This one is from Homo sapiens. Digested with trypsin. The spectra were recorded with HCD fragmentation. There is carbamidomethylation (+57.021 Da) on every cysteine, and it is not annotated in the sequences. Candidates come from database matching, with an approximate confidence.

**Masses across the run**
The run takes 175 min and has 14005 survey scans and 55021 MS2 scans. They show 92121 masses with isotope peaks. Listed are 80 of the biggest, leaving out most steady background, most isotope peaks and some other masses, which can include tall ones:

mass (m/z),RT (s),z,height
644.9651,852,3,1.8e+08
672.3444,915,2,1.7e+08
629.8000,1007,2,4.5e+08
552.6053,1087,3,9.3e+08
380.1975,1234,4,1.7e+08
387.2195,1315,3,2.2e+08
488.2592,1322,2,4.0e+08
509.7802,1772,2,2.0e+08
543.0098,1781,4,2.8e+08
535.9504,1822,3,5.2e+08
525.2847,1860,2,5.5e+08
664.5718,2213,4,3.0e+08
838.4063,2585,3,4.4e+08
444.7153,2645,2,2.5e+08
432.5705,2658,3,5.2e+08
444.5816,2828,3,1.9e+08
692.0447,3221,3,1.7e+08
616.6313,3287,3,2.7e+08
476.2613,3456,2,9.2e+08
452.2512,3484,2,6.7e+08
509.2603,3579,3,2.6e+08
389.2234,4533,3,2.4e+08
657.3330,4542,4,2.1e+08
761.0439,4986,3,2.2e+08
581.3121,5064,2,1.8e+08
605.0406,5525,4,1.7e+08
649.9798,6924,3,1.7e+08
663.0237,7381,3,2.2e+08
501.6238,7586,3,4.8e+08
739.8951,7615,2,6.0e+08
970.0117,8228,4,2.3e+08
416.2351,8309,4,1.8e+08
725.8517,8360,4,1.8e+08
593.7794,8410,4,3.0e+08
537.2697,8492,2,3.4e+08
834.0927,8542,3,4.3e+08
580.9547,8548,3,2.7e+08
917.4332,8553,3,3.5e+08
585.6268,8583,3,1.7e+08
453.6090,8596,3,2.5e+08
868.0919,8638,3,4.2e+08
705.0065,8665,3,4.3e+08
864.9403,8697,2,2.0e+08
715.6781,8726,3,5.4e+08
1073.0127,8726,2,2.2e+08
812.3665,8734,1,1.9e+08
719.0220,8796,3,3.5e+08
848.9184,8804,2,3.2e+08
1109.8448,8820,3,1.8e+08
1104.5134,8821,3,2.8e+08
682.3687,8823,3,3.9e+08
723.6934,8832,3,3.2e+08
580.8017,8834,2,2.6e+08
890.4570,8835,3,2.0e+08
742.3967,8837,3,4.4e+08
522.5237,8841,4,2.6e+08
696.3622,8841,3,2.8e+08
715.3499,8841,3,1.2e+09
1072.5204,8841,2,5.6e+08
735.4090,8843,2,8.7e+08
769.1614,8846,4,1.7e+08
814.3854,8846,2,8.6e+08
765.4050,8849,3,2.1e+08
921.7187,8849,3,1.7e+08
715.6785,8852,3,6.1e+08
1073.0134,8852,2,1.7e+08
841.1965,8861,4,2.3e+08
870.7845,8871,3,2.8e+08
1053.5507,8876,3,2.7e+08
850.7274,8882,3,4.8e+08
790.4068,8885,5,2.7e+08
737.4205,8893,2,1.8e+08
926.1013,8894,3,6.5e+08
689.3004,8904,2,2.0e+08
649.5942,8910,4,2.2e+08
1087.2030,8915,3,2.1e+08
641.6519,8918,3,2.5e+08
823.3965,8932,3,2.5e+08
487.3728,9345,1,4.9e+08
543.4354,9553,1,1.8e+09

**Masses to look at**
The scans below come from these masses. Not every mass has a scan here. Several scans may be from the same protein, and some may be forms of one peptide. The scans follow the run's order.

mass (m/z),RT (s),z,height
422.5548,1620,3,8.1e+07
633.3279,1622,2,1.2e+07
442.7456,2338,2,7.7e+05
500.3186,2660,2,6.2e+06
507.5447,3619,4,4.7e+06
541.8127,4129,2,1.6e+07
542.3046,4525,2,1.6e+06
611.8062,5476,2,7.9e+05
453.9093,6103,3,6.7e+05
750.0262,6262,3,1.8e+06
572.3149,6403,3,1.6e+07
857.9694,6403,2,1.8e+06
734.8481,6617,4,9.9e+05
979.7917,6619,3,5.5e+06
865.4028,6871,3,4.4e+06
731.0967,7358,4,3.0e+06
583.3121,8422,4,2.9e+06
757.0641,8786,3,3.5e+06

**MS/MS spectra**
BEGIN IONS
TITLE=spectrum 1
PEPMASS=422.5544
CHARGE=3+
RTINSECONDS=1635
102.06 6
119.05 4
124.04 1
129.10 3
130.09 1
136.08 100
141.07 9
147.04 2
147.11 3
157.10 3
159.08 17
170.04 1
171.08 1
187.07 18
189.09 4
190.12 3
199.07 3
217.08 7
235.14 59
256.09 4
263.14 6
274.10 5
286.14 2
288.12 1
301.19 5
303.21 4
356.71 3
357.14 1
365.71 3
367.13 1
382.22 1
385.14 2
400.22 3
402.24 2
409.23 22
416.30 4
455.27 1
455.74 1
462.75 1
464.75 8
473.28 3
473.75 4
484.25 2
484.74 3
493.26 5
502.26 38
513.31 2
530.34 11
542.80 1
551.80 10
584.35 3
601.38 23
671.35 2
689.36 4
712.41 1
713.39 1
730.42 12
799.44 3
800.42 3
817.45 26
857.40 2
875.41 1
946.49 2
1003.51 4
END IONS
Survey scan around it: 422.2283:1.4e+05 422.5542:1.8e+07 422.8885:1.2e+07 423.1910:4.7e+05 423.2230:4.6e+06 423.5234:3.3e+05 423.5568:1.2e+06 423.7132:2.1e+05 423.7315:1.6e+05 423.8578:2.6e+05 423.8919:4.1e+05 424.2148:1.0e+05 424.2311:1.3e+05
Ions assigned: 147.11 is y1 +K, 303.21 is y2 +R, 416.30 is y3 +I, 530.34 is y4 +N, 601.38 is y5 +A, 301.19 is y5++, 730.42 is y6 +E, 365.71 is y6++, 817.45 is y7 +S, 409.23 is y7++, 946.49 is y8 +E, 473.75 is y8++, 1003.51 is y9 +G, 502.26 is y9++, 551.80 is y10++ +V, 263.14 is b2 +YV, 129.10 is y1-H2O, 130.09 is y1-NH3, 513.31 is y4-NH3, 584.35 is y5-NH3, 712.41 is y6-H2O, 713.39 is y6-NH3, 356.71 is y6-H2O++, 799.44 is y7-H2O, 800.42 is y7-NH3, 400.22 is y7-H2O++, 464.75 is y8-H2O++, 493.26 is y9-H2O++, 235.14 is a2, 157.10 is internal VG, 159.08 is internal GE-CO, 187.07 is internal GE, 189.09 is internal ES-CO, 199.07 is internal ES-H2O, 217.08 is internal ES, 256.09 is internal GES-H2O, 274.10 is internal GES, 286.14 is internal VGE, 288.12 is internal SEA, 455.27 is internal ANIR, 102.06 is imm(E), 136.08 is imm(Y)
Proposed peptides:
  YVGESEANIRK (prob. 0.99)
Source protein: Vesicle-fusing ATPase (NSF, P46459)

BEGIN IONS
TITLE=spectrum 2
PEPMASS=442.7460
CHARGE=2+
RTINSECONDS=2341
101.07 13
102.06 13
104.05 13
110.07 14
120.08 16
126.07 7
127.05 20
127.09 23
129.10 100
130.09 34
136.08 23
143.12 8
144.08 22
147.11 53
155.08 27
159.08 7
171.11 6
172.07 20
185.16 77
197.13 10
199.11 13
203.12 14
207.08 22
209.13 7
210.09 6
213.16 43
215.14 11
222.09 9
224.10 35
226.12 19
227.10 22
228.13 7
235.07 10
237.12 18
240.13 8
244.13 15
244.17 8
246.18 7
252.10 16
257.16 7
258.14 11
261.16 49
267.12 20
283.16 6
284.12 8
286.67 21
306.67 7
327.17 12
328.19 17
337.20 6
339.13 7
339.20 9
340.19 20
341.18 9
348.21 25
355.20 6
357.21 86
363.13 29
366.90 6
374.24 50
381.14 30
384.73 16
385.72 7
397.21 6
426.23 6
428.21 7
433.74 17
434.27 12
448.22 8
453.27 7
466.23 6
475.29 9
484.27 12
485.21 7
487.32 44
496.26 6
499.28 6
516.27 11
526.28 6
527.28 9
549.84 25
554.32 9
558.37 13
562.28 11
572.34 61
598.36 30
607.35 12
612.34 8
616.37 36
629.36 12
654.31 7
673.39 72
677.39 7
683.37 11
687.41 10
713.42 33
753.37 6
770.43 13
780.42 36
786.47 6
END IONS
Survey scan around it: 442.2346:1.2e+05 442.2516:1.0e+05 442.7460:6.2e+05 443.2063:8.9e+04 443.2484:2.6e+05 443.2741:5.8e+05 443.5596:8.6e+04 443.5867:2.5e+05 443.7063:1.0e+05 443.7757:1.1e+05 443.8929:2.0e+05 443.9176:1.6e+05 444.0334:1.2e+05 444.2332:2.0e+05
Ions assigned: 147.11 is y1 +K, 261.16 is y2 +N, 374.24 is y3 +L, 487.32 is y4 +I, 244.17 is y4++, 616.37 is y5 +E, 713.42 is y6 +P, 357.21 is y6++, 385.72 is y7++ +G, 172.07 is b2 +NG, 129.10 is y1-H2O, 130.09 is y1-NH3, 244.13 is y2-NH3, 598.36 is y5-H2O, 348.21 is y6-H2O++, 252.10 is b3-NH3, 381.14 is b4-NH3, 144.08 is a2, 433.74 is p-H2O++, 284.12 is internal GPE, 340.19 is internal PEI, 397.21 is internal GPEI, 453.27 is internal PEIL, 102.06 is imm(E)
Proposed peptides:
  NGPEILNK (prob. 0.99)
Source protein: Vesicle-fusing ATPase (NSF, P46459)

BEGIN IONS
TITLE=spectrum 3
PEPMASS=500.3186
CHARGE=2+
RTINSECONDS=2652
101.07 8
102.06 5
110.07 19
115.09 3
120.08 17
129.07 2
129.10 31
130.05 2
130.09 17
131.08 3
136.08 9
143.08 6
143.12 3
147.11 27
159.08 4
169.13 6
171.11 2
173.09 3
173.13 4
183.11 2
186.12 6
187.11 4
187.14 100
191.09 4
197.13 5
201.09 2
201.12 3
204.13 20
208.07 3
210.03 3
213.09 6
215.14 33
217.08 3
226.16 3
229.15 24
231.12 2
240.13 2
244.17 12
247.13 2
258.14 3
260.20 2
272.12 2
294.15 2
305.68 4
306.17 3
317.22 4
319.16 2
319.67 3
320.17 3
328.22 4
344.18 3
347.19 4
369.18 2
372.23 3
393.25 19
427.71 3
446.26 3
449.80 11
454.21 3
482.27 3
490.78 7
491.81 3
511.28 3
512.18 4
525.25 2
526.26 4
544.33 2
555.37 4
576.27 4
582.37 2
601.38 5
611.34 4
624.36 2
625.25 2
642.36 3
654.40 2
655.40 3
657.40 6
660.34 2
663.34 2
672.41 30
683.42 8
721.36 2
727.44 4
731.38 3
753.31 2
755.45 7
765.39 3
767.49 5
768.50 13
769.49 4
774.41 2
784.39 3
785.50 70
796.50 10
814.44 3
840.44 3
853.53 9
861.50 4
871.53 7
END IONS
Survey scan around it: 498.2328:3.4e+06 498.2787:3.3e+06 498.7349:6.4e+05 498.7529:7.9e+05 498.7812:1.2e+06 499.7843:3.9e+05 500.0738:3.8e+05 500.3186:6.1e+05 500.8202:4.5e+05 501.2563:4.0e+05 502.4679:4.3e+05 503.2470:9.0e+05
Ions assigned: 147.11 is y1 +K, 204.13 is y2 +G, 317.22 is y3 +I, 601.38 is y5 +RQ, 672.41 is y6 +A, 785.50 is y7 +L, 393.25 is y7++, 449.80 is y8++ +L, 215.14 is b2 +TL, 328.22 is b3 +L, 555.37 is b5 +AR, 683.42 is b6 +Q, 796.50 is b7 +I, 853.53 is b8 +G, 129.10 is y1-H2O, 130.09 is y1-NH3, 186.12 is y2-H2O, 187.11 is y2-NH3, 197.13 is b2-H2O, 187.14 is a2, 491.81 is p-NH3++, 143.12 is internal IG-CO, 171.11 is internal IG, 101.07 is imm(Q)
Proposed peptides:
  TLLARQIGK (prob. 0.99)
Source protein: Vesicle-fusing ATPase (NSF, P46459)

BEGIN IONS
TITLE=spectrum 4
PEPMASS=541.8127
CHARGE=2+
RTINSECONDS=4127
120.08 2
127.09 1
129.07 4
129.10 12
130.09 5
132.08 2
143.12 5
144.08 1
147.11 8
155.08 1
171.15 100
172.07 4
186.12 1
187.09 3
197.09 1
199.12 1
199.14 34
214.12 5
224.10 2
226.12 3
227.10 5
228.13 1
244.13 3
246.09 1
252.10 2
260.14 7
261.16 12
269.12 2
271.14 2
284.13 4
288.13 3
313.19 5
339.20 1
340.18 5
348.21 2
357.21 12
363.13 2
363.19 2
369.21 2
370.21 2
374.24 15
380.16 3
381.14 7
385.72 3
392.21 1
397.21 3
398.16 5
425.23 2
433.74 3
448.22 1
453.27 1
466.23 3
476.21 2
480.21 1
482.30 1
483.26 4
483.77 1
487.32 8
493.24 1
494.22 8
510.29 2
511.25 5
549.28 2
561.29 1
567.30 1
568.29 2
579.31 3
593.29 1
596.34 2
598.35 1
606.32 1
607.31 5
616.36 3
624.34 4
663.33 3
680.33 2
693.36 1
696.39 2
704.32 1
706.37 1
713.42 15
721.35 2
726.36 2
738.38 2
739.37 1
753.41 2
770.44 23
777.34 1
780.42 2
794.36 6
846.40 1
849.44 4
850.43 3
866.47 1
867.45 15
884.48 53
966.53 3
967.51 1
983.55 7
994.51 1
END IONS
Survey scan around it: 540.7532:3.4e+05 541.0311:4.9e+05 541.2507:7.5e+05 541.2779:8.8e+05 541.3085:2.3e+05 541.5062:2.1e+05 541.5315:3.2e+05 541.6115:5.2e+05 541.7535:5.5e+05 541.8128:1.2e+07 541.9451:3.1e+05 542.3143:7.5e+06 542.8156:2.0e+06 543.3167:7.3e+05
Compared with scan 2, this peptide measures about 198.13 Da heavier. The peaks in common include that scan's y1, y2, y3, y4, y5, y6, y6++ and y7++. Moved by the same mass: that scan's b2 to 370.21 (b4 here).
Ions assigned: 147.11 is y1 +K, 261.16 is y2 +N, 374.24 is y3 +L, 487.32 is y4 +I, 616.36 is y5 +E, 713.42 is y6 +P, 357.21 is y6++, 770.44 is y7 +G, 385.72 is y7++, 884.48 is y8 +N, 983.55 is y9 +V, 199.14 is b2 +VV, 313.19 is b3 +N, 370.21 is b4 +G, 129.10 is y1-H2O, 130.09 is y1-NH3, 244.13 is y2-NH3, 598.35 is y5-H2O, 696.39 is y6-NH3, 348.21 is y6-H2O++, 753.41 is y7-NH3, 866.47 is y8-H2O, 867.45 is y8-NH3, 433.74 is y8-H2O++, 966.53 is y9-NH3, 483.77 is y9-NH3++, 171.15 is a2, 127.09 is internal GP-CO, 144.08 is internal NG-CO, 155.08 is internal GP, 172.07 is internal NG, 186.12 is internal VN-CO, 214.12 is internal VN, 227.10 is internal PE, 228.13 is internal LN, 269.12 is internal NGP, 271.14 is internal VNG, 284.13 is internal GPE, 340.18 is internal PEI, 397.21 is internal GPEI, 398.16 is internal NGPE, 453.27 is internal PEIL
Proposed peptides:
  VVNGPEILNK (prob. 0.99)
Source protein: Vesicle-fusing ATPase (NSF, P46459)

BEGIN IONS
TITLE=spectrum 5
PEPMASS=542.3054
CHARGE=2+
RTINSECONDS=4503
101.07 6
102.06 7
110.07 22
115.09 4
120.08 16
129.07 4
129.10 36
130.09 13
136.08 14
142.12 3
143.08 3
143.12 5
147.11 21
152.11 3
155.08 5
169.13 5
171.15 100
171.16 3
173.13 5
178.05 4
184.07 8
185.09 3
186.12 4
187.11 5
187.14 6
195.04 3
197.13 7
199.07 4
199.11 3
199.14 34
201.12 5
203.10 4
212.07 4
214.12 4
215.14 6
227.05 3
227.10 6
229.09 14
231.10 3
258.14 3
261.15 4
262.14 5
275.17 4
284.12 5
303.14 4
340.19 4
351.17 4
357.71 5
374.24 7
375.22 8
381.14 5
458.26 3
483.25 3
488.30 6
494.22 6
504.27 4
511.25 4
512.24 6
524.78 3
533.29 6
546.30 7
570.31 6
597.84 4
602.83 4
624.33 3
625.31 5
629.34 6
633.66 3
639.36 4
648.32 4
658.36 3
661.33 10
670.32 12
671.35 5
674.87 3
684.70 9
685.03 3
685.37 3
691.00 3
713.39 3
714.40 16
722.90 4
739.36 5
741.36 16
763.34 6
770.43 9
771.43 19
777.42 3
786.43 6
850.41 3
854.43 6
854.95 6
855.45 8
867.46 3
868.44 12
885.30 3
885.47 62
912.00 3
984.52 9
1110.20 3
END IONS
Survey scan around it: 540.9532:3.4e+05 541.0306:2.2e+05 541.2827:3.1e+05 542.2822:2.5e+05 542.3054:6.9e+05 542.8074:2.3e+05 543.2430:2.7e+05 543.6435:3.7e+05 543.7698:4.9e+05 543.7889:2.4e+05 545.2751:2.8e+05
Compared with scan 4, this peptide measures about 0.99 Da heavier. Recurring here: scan 4's b2 and y1. Shifted by that mass, divided by the ion's charge: scan 4's y2 to 262.14, y3 to 375.22, y4 to 488.30, y6 to 714.40, y6++ to 357.71.
Ions assigned: 147.11 is y1 +K, 262.14 is y2 +N[+0.9840], 375.22 is y3 +L, 488.30 is y4 +I, 714.40 is y6 +PE, 357.71 is y6++, 771.43 is y7 +G, 885.47 is y8 +N, 199.14 is b2 +VV, 129.10 is y1-H2O, 130.09 is y1-NH3, 867.46 is y8-H2O, 868.44 is y8-NH3, 171.15 is a2, 284.12 is internal GPE, 340.19 is internal PEI, 102.06 is imm(E)
Proposed peptides:
  VVNGPEILN[+0.9840]K (prob. 0.98)
Source protein: Vesicle-fusing ATPase (NSF, P46459)

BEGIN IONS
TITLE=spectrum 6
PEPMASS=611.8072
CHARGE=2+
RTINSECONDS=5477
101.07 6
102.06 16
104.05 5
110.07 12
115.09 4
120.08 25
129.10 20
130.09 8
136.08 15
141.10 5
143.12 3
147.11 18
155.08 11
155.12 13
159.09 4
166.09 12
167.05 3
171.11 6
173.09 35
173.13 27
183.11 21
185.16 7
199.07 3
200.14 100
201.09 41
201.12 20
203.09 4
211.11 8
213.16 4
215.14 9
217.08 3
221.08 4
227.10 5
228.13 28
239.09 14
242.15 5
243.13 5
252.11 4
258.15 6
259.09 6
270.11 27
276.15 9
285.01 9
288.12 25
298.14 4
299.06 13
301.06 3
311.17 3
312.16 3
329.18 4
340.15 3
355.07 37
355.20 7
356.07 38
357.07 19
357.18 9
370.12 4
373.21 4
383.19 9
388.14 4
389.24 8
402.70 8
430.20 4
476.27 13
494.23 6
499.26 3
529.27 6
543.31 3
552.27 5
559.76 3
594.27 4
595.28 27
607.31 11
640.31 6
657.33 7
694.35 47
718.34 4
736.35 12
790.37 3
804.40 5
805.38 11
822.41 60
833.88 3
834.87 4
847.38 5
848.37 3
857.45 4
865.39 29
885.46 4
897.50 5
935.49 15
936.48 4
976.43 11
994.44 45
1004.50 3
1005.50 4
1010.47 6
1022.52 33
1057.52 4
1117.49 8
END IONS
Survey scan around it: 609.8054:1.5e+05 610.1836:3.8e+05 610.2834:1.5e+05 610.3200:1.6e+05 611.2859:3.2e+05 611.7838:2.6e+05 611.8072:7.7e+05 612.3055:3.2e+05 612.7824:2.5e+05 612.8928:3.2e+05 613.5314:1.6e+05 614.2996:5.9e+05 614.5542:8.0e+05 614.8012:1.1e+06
Ions assigned: 166.09 is y1 +F, 494.23 is y4 +RGD, 595.28 is y5 +T, 298.14 is y5++, 694.35 is y6 +V, 822.41 is y7 +Q, 935.49 is y8 +L, 1022.52 is y9 +S, 201.09 is b2 +AE, 288.12 is b3 +S, 1057.52 is b10, 804.40 is y7-H2O, 805.38 is y7-NH3, 402.70 is y7-H2O++, 1005.50 is y9-NH3, 270.11 is b3-H2O, 383.19 is b4-H2O, 173.09 is a2, 311.17 is internal SLQ-H2O, 329.18 is internal SLQ, 430.20 is internal TRGD, 101.07 is imm(Q), 102.06 is imm(E), 120.08 is imm(F)
Proposed peptides:
  AESLQVTRGDF (prob. 0.99)
Source protein: Vesicle-fusing ATPase (NSF, P46459)

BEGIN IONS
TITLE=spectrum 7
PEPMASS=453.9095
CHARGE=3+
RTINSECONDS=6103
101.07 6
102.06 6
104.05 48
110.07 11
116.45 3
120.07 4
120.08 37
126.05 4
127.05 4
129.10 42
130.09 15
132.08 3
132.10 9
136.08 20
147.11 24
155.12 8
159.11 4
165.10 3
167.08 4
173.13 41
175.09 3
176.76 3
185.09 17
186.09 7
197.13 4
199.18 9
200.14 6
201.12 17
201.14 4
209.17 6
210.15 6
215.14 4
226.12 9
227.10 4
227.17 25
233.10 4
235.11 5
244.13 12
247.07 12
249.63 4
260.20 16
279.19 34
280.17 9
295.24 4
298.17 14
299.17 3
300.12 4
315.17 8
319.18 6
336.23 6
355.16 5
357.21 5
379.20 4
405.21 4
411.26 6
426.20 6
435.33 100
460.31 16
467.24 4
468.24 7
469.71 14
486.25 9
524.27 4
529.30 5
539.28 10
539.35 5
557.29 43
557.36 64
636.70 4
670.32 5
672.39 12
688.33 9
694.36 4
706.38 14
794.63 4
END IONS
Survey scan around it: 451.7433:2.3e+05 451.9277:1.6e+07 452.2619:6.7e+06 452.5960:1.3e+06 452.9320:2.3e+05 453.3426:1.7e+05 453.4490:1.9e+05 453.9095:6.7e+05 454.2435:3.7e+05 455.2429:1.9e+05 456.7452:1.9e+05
Ions assigned: 147.11 is y1 +K, 260.20 is y2 +L, 460.31 is y4 +SI, 557.36 is y5 +P, 279.19 is y5++, 672.39 is y6 +D, 244.13 is b2 +KD, 357.21 is b3 +I, 486.25 is b4 +E, 557.29 is b5 +A, 688.33 is b6 +M, 129.10 is y1-H2O, 130.09 is y1-NH3, 539.35 is y5-H2O, 226.12 is b2-H2O, 227.10 is b2-NH3, 468.24 is b4-H2O, 539.28 is b5-H2O, 670.32 is b6-H2O, 280.17 is internal PSI-H2O, 298.17 is internal PSI, 300.12 is internal DPS, 102.06 is imm(E), 104.05 is imm(M)
Proposed peptides:
  KDIEAMDPSILK (prob. 0.99)
Source protein: Vesicle-fusing ATPase (NSF, P46459)

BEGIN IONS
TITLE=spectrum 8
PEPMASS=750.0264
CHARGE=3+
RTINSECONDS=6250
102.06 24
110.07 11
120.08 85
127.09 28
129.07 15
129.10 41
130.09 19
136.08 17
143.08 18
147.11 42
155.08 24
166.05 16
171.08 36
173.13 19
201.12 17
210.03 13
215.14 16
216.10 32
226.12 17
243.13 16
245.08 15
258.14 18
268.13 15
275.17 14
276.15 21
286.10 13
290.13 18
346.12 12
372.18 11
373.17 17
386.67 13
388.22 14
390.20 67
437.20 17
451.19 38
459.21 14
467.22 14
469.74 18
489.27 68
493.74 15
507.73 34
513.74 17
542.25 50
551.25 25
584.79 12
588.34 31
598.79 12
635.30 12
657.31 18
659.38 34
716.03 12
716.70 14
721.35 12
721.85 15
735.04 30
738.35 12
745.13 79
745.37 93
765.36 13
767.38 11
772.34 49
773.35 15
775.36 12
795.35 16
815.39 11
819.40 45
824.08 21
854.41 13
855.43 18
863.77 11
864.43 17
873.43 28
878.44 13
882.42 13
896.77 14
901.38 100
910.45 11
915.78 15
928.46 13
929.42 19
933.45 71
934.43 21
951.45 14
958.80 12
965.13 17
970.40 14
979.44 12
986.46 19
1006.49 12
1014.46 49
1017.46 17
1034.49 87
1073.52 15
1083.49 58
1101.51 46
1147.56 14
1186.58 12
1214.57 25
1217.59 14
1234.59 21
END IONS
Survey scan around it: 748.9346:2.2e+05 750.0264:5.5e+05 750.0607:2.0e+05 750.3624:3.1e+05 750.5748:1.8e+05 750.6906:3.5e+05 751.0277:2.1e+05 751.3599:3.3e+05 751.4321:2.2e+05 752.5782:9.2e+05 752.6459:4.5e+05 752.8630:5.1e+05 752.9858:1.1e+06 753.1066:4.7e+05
Ions assigned: 147.11 is y1 +K, 276.15 is y2 +E, 390.20 is y3 +N, 489.27 is y4 +V, 588.34 is y5 +V, 659.38 is y6 +A, 819.40 is y7 +C, 933.45 is y8 +N, 467.22 is y8++, 1034.49 is y9 +T, 1234.59 is y11 +SL, 143.08 is b2 +AA, 459.21 is b4 +RC, 657.31 is b6 +PT, 772.34 is b7 +D, 386.67 is b7++, 901.38 is b8 +E, 451.19 is b8++, 1014.46 is b9 +L, 507.73 is b9++, 1101.51 is b10 +S, 551.25 is b10++, 1214.57 is b11 +L, 795.35 is b14++ +TNC, 129.10 is y1-H2O, 130.09 is y1-NH3, 258.14 is y2-H2O, 373.17 is y3-NH3, 1017.46 is y9-NH3, 1217.59 is y11-NH3, 1083.49 is b10-H2O, 542.25 is b10-H2O++, 598.79 is b11-H2O++, 1186.58 is a11, 173.13 is internal LS-CO, 201.12 is internal LS, 215.14 is internal LT, 216.10 is internal TN, 243.13 is internal EL, 245.08 is internal DE, 346.12 is internal NCA, 102.06 is imm(E)
Proposed peptides:
  AARCPTDELSLTNCAVVNEK (prob. 0.99)
Source protein: Vesicle-fusing ATPase (NSF, P46459)

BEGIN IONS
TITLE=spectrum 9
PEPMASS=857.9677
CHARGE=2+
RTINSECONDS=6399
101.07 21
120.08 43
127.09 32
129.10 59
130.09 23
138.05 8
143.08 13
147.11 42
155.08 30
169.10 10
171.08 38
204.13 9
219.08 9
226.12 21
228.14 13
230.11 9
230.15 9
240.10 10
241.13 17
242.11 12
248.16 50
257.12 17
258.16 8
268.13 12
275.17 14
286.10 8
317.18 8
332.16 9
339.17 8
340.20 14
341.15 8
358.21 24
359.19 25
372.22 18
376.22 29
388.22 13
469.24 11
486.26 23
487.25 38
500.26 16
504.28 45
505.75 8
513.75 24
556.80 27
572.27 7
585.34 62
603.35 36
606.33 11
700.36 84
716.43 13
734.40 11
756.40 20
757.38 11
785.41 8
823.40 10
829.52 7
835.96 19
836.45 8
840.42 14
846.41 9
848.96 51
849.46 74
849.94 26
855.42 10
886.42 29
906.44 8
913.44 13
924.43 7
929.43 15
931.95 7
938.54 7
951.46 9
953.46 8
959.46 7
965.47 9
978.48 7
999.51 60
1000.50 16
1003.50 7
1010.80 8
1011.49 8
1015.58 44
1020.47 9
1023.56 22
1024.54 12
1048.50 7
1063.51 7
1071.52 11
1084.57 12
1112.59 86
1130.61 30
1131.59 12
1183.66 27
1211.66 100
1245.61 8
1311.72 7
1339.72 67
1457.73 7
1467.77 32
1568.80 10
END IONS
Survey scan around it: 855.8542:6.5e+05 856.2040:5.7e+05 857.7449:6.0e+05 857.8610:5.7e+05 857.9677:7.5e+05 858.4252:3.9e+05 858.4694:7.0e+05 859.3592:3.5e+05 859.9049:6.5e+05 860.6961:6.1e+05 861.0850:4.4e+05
Ions assigned: 147.11 is y1 +K, 248.16 is y2 +T, 376.22 is y3 +Q, 504.28 is y4 +Q, 603.35 is y5 +V, 716.43 is y6 +L, 829.52 is y7 +L, 1015.58 is y9 +GE, 1130.61 is y10 +D, 258.16 is b2 +TR, 585.34 is b5 +VLD, 700.36 is b6 +D, 757.38 is b7 +G, 886.42 is b8 +E, 999.51 is b9 +L, 500.26 is b9++, 1112.59 is b10 +L, 556.80 is b10++, 1211.66 is b11 +V, 606.33 is b11++, 1339.72 is b12 +Q, 1467.77 is b13 +Q, 734.40 is b13++, 129.10 is y1-H2O, 130.09 is y1-NH3, 230.15 is y2-H2O, 358.21 is y3-H2O, 359.19 is y3-NH3, 486.26 is y4-H2O, 487.25 is y4-NH3, 241.13 is b2-NH3, 340.20 is b3-NH3, 1183.66 is a11, 1311.72 is a12, 848.96 is p-H2O++, 849.46 is p-NH3++, 228.14 is internal VQ, 230.11 is internal QT, 257.12 is internal QQ, 101.07 is imm(Q)
Proposed peptides:
  TRVLDDGELLVQQTK (prob. 0.99)
Source protein: Vesicle-fusing ATPase (NSF, P46459)

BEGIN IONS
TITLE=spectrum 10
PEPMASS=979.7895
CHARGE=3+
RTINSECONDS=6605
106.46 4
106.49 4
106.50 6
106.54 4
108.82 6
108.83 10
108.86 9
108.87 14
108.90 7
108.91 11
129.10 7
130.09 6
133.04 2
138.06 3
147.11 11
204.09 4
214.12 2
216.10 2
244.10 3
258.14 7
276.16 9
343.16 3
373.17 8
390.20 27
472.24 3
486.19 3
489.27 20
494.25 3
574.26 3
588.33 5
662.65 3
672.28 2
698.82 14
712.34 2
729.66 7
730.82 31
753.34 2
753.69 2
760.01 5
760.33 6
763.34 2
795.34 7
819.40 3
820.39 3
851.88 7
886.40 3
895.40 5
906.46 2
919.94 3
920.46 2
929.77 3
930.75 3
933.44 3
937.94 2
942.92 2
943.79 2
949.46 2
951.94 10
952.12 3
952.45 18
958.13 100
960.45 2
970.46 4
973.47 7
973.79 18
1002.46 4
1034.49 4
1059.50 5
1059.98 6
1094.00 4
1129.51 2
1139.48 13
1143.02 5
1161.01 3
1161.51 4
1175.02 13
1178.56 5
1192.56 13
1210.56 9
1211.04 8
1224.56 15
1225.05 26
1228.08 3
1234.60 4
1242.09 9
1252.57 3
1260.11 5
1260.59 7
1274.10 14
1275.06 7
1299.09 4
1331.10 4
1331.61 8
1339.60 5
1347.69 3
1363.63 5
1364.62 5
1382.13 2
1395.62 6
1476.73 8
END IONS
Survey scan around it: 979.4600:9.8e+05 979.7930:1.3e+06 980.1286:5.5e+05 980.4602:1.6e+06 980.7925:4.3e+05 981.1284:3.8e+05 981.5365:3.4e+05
Ions assigned: 147.11 is y1 +K, 276.16 is y2 +E, 390.20 is y3 +N, 489.27 is y4 +V, 588.33 is y5 +V, 819.40 is y7 +CA, 933.44 is y8 +N, 1034.49 is y9 +T, 1234.60 is y11 +SL, 1347.69 is y12 +L, 1476.73 is y13 +E, 952.45 is b17++, 1059.98 is b19++ +TN, 1225.05 is b22++ +CAV, 1331.61 is b24++ +VN, 130.09 is y1-NH3, 258.14 is y2-H2O, 373.17 is y3-NH3, 472.24 is y4-NH3, 672.28 is b6-H2O, 970.46 is b9-H2O, 973.79 is p-H2O+++
Proposed peptides:
  [+43.0058]-AGRSM[+15.9949]QAARCPTDELSLTNCAVVNEK (prob. 0.30)
Source protein: Vesicle-fusing ATPase (NSF, P46459), if the peptide is right

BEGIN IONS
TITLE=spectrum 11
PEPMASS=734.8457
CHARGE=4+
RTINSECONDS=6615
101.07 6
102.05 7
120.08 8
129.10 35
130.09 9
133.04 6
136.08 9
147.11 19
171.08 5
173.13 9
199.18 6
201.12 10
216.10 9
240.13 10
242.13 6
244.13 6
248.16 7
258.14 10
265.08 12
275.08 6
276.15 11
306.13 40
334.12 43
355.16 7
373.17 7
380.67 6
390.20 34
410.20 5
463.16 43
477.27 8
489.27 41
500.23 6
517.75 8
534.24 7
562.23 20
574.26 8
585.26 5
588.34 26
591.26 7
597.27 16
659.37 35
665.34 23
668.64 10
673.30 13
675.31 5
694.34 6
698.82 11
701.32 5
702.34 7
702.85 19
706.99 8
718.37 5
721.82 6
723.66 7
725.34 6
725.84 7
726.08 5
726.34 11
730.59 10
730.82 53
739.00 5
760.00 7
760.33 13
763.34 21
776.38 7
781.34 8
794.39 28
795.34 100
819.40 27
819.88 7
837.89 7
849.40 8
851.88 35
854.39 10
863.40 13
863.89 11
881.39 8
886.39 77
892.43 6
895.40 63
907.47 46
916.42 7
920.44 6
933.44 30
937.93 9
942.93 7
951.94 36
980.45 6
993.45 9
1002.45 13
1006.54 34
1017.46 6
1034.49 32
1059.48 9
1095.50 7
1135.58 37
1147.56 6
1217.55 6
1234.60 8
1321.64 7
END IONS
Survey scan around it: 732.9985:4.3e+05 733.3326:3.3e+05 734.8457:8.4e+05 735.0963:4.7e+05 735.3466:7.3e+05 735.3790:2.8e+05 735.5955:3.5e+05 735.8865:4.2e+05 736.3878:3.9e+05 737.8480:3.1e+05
Compared with scan 8, the neutral mass is about 688.30 Da heavier. Recurring here: that scan's y3, y4, y5, y6, y7, y8, y9 and y11. Moved by the same mass, divided by the ion's charge: that scan's b7++ to 730.82 (b13++ here), b8++ to 795.34 (b14++ here), b9++ to 851.88 (b15++ here), b10++ to 895.40 (b16++ here).
Ions assigned: 147.11 is y1 +K, 276.15 is y2 +E, 390.20 is y3 +N, 489.27 is y4 +V, 588.34 is y5 +V, 659.37 is y6 +A, 819.40 is y7 +C, 410.20 is y7++, 933.44 is y8 +N, 1034.49 is y9 +T, 517.75 is y9++, 1147.56 is y10 +L, 1234.60 is y11 +S, 726.34 is y19+++, 171.08 is b2 +[+42.0106]-AG, 760.33 is b7, 380.67 is b7++, 574.26 is b10++ +ARC, 673.30 is b12++ +PT, 730.82 is b13++ +D, 795.34 is b14++ +E, 851.88 is b15++ +L, 895.40 is b16++ +S, 597.27 is b16+++, 951.94 is b17++ +L, 1002.45 is b18++ +T, 668.64 is b18+++, 1059.48 is b19++ +N, 760.00 is b20+++ +C, 129.10 is y1-H2O, 130.09 is y1-NH3, 258.14 is y2-H2O, 373.17 is y3-NH3, 916.42 is y8-NH3, 1017.46 is y9-NH3, 665.34 is y12-H2O++, 837.89 is y15-H2O++, 721.82 is b13-H2O++, 886.39 is b16-H2O++, 942.93 is b17-H2O++, 993.45 is b18-H2O++, 730.59 is p-NH3++++, 173.13 is internal LS-CO, 201.12 is internal LS, 216.10 is internal TN, 275.08 is internal NC, 101.07 is imm(Q), 102.05 is imm(E), 133.04 is imm(C(cam))
Proposed peptides:
  [+42.0106]-AGRSM[+15.9949]QAARCPTDELSLTNCAVVNEK (prob. 0.99)
Source protein: Vesicle-fusing ATPase (NSF, P46459)
Further peaks fit a co-eluting peptide: M[+15.9949]WEVLESTTQTK, charge 2, m/z 734.85; its peaks: 248.16 is y2, 334.12 is b2, 463.16 is b3, 477.27 is y4, 562.23 is b4, 675.31 is b5, 794.39 is y7, 907.47 is y8, 1006.54 is y9, 1135.58 is y10

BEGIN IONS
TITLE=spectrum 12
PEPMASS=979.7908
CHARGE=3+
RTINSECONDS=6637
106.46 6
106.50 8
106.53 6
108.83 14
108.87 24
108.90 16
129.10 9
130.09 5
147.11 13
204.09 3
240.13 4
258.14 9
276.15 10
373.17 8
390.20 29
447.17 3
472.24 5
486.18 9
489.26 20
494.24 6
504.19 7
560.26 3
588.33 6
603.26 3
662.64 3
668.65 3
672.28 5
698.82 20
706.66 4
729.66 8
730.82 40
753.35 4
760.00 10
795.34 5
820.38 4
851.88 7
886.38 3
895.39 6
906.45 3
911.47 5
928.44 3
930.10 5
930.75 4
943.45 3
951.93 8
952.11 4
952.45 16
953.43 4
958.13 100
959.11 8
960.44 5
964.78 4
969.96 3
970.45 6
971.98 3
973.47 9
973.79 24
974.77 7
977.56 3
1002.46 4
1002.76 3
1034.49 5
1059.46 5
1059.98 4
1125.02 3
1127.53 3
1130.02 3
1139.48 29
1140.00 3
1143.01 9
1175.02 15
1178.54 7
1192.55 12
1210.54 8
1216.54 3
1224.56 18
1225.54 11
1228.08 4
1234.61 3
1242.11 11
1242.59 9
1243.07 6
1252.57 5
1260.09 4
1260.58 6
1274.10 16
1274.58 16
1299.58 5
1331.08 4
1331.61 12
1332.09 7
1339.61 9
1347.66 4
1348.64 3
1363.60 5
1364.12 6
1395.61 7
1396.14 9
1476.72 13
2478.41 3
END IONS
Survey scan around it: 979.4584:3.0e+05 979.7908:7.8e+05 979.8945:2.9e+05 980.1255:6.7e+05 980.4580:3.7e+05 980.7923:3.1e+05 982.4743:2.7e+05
Ions assigned: no assignments
Proposed peptides: no confident match

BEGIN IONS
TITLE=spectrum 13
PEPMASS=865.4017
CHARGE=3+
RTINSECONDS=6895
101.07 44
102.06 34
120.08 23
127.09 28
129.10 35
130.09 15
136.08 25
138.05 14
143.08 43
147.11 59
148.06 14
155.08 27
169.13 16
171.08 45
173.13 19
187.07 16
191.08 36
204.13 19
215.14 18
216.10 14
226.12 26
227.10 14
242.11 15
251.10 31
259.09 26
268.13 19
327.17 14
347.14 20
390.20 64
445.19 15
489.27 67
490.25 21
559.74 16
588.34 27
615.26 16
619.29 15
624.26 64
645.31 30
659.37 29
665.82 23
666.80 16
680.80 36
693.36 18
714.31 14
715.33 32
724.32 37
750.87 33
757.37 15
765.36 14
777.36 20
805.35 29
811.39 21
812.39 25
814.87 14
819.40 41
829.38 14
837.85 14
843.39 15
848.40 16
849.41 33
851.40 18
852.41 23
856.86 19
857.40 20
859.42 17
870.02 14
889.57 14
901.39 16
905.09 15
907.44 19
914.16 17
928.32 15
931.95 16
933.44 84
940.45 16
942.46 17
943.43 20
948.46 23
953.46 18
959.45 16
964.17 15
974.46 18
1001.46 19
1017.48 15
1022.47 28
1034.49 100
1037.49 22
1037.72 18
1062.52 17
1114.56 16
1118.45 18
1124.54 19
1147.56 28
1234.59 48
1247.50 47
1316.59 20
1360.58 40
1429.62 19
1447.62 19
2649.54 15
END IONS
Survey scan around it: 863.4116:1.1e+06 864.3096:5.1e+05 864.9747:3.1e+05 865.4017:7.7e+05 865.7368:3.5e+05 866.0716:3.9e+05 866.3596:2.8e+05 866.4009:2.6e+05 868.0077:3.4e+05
Relative to scan 8, this peptide measures about 346.13 Da heavier. Recurring here: that scan's y3, y4, y5, y6, y7, y8, y9 and y11. Shifted by that mass, divided by the ion's charge: that scan's b4 to 805.35 (b7 here), b7 to 1118.45 (b10 here), b7++ to 559.74 (b10++ here), b8 to 1247.50 (b11 here), b8++ to 624.26 (b11++ here).
Ions assigned: 147.11 is y1 +K, 390.20 is y3 +NE, 489.27 is y4 +V, 588.34 is y5 +V, 659.37 is y6 +A, 819.40 is y7 +C, 933.44 is y8 +N, 1034.49 is y9 +T, 1147.56 is y10 +L, 1234.59 is y11 +S, 1124.54 is y20++, 347.14 is b3 +SMQ, 645.31 is b6 +AAR, 805.35 is b7 +C, 1118.45 is b10 +PTD, 559.74 is b10++, 1247.50 is b11 +E, 624.26 is b11++, 1360.58 is b12 +L, 680.80 is b12++, 1447.62 is b13 +S, 724.32 is b13++, 129.10 is y1-H2O, 130.09 is y1-NH3, 1017.48 is y9-NH3, 615.26 is b11-H2O++, 1429.62 is b13-H2O, 715.33 is b13-H2O++, 191.08 is a2, 859.42 is p-H2O+++, 143.08 is internal AA, 215.14 is internal LT, 216.10 is internal TN, 445.19 is internal DELS, 101.07 is imm(Q), 102.06 is imm(E)
Proposed peptides:
  SMQAARCPTDELSLTNCAVVNEK (prob. 0.99)
Source protein: Vesicle-fusing ATPase (NSF, P46459)

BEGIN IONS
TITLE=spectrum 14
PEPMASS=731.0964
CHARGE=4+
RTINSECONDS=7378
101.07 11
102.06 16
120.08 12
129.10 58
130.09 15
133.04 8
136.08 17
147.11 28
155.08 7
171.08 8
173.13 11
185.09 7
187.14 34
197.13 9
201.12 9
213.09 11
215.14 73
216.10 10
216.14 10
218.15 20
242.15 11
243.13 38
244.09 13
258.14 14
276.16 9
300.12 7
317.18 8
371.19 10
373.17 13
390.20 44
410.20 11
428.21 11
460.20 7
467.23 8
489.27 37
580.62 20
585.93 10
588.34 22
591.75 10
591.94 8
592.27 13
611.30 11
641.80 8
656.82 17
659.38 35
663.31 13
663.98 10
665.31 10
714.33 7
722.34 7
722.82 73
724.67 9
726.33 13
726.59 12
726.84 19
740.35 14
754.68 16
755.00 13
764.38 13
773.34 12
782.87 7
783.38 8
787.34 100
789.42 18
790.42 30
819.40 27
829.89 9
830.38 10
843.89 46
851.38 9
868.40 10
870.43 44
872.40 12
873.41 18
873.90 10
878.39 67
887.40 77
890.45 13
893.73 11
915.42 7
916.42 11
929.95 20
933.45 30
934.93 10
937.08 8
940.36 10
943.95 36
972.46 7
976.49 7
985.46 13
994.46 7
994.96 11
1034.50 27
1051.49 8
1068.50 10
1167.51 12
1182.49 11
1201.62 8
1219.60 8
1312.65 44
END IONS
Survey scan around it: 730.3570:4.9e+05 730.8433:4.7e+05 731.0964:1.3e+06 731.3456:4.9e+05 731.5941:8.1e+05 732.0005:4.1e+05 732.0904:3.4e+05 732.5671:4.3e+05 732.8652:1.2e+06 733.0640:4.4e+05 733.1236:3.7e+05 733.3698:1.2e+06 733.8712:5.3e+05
Ions assigned: no assignments
Proposed peptides: no peptide assigned

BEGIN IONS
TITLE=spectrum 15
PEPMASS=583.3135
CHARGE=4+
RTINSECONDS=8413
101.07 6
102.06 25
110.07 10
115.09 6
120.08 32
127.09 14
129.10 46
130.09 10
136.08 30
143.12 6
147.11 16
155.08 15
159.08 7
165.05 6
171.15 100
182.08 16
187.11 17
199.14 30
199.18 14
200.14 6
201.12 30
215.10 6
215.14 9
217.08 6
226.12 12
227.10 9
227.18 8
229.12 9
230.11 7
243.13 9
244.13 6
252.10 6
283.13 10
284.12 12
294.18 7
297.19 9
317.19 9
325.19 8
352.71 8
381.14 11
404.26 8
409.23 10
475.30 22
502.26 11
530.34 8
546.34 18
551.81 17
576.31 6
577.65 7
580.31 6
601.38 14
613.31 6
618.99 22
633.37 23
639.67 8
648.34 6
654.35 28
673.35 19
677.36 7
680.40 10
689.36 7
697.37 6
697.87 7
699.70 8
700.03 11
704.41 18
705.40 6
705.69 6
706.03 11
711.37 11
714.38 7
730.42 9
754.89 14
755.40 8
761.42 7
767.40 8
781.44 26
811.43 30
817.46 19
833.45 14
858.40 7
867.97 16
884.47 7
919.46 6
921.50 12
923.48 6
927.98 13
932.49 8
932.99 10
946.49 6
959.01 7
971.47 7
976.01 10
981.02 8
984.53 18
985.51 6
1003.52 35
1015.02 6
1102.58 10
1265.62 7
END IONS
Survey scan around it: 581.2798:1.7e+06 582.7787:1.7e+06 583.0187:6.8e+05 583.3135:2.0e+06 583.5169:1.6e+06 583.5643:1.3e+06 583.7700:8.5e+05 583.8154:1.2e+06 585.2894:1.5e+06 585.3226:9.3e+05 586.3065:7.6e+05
Compared with scan 5, the neutral mass is about 1246.63 Da heavier. Recurring here: scan 5's b2 and y1. Moved by the same mass, divided by the ion's charge: that scan's y6++ to 981.02 (y17++ here).
Ions assigned: 147.11 is y1 +K, 530.34 is y4 +NIR, 601.38 is y5 +A, 730.42 is y6 +E, 817.46 is y7 +S, 409.23 is y7++, 946.49 is y8 +E, 1003.52 is y9 +G, 502.26 is y9++, 1102.58 is y10 +V, 697.37 is y12++ +KY, 754.89 is y13++ +N[+0.9840], 811.43 is y14++ +L, 867.97 is y15++ +I, 932.49 is y16++ +E, 981.02 is y17++ +P, 654.35 is y17+++, 673.35 is y18+++ +G, 711.37 is y19+++ +N, 199.14 is b2 +VV, 129.10 is y1-H2O, 130.09 is y1-NH3, 200.14 is y3-NH3++, 985.51 is y9-H2O, 923.48 is y16-H2O++, 171.15 is a2, 284.12 is internal GPE, 102.06 is imm(E), 136.08 is imm(Y), 697.87 is y12++ M+1, 932.99 is y16++ M+1
Proposed peptides:
  VVNGPEILN[+0.9840]KYVGESEANIRK (prob. 0.98)
Source protein: Vesicle-fusing ATPase (NSF, P46459)

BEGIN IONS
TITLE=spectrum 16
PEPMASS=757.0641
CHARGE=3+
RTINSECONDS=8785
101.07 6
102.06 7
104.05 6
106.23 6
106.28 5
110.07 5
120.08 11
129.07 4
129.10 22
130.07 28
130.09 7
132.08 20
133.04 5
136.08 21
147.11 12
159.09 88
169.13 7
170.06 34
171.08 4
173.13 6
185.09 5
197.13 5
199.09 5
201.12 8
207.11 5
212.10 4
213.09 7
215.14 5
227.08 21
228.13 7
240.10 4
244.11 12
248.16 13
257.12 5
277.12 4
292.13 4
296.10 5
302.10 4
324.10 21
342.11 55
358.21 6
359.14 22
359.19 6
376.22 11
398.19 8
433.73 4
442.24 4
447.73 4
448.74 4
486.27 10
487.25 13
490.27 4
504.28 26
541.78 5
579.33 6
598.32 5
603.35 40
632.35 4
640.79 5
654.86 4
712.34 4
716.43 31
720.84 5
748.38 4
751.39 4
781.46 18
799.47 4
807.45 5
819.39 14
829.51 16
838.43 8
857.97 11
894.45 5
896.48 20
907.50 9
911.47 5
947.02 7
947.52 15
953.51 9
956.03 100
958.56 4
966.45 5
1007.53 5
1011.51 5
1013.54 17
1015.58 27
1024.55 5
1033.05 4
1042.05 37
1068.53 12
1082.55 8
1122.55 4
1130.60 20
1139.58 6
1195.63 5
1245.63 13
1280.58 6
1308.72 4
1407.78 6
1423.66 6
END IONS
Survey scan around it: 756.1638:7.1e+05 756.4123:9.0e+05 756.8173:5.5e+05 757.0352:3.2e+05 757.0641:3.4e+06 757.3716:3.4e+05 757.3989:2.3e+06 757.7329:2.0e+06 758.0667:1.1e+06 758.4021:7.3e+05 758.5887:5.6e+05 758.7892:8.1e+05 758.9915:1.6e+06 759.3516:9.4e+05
Relative to scan 9, the neutral mass is about 554.25 Da heavier. Recurring here: scan 9's y2, y3, y4, y5, y6, y7, y9 and y10. Moved by the same mass, divided by the ion's charge: that scan's b5 to 1139.58 (b10 here), b13++ to 1011.51 (b18++ here).
Ions assigned: 147.11 is y1 +K, 248.16 is y2 +T, 376.22 is y3 +Q, 504.28 is y4 +Q, 603.35 is y5 +V, 716.43 is y6 +L, 829.51 is y7 +L, 958.56 is y8 +E, 1015.58 is y9 +G, 1130.60 is y10 +D, 1245.63 is y11 +D, 807.45 is y14++ +RVL, 857.97 is y15++ +T, 907.50 is y16++ +V, 956.03 is y17++ +P, 1013.54 is y18++ +D, 1042.05 is y19++ +G, 244.11 is b2 +WG, 359.14 is b3 +D, 911.47 is b8, 1024.55 is b9 +L, 1139.58 is b10 +D, 720.84 is b13++ +DGE, 1011.51 is b18++, 129.10 is y1-H2O, 130.09 is y1-NH3, 358.21 is y3-H2O, 359.19 is y3-NH3, 486.27 is y4-H2O, 487.25 is y4-NH3, 947.02 is y17-H2O++, 947.52 is y17-NH3++, 1033.05 is y19-H2O++, 398.19 is b7-NH3++, 894.45 is b8-NH3, 447.73 is b8-NH3++, 1007.53 is b9-NH3, 1122.55 is b10-NH3, 751.39 is p-NH3+++, 169.13 is internal PV-CO, 173.13 is internal VT-CO, 185.09 is internal DP-CO, 197.13 is internal PV, 201.12 is internal VT, 213.09 is internal DP, 228.13 is internal VQ, 257.12 is internal QQ, 302.10 is internal DGE, 101.07 is imm(Q), 102.06 is imm(E), 159.09 is imm(W)
Proposed peptides:
  WGDPVTRVLDDGELLVQQTK (prob. 0.99)
Source protein: Vesicle-fusing ATPase (NSF, P46459)

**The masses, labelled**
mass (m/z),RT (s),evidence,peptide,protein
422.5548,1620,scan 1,YVGESEANIRK,NSF
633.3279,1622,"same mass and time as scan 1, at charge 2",YVGESEANIRK,NSF
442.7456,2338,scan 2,NGPEILNK,NSF
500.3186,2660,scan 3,TLLARQIGK,NSF
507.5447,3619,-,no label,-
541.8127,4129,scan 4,VVNGPEILNK,NSF
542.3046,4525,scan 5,VVNGPEILN[+0.9840]K,NSF
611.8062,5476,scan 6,AESLQVTRGDF,NSF
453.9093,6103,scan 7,KDIEAMDPSILK,NSF
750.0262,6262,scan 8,AARCPTDELSLTNCAVVNEK,NSF
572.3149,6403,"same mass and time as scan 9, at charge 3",TRVLDDGELLVQQTK,NSF
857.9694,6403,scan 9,TRVLDDGELLVQQTK,NSF
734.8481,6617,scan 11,[+42.0106]-AGRSM[+15.9949]QAARCPTDELSLTNCAVVNEK,NSF
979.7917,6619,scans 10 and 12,[+43.0058]-AGRSM[+15.9949]QAARCPTDELSLTNCAVVNEK (only a guess),"NSF, if the peptide is right"
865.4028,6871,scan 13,SMQAARCPTDELSLTNCAVVNEK,NSF
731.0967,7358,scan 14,no label,-
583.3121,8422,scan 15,VVNGPEILN[+0.9840]KYVGESEANIRK,NSF
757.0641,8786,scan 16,WGDPVTRVLDDGELLVQQTK,NSF

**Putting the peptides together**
- Scans 1, 2, 3, 4, 5, 6, 7, 8, 9, 11, 13, 15 and 16: 12 peptides of Vesicle-fusing ATPase (NSF, P46459). These scans cover residues 2-27, 150-161, 267-275, 284-304, 470-480 and 510-529 of its 744 residues. Scan 10 may belong here too.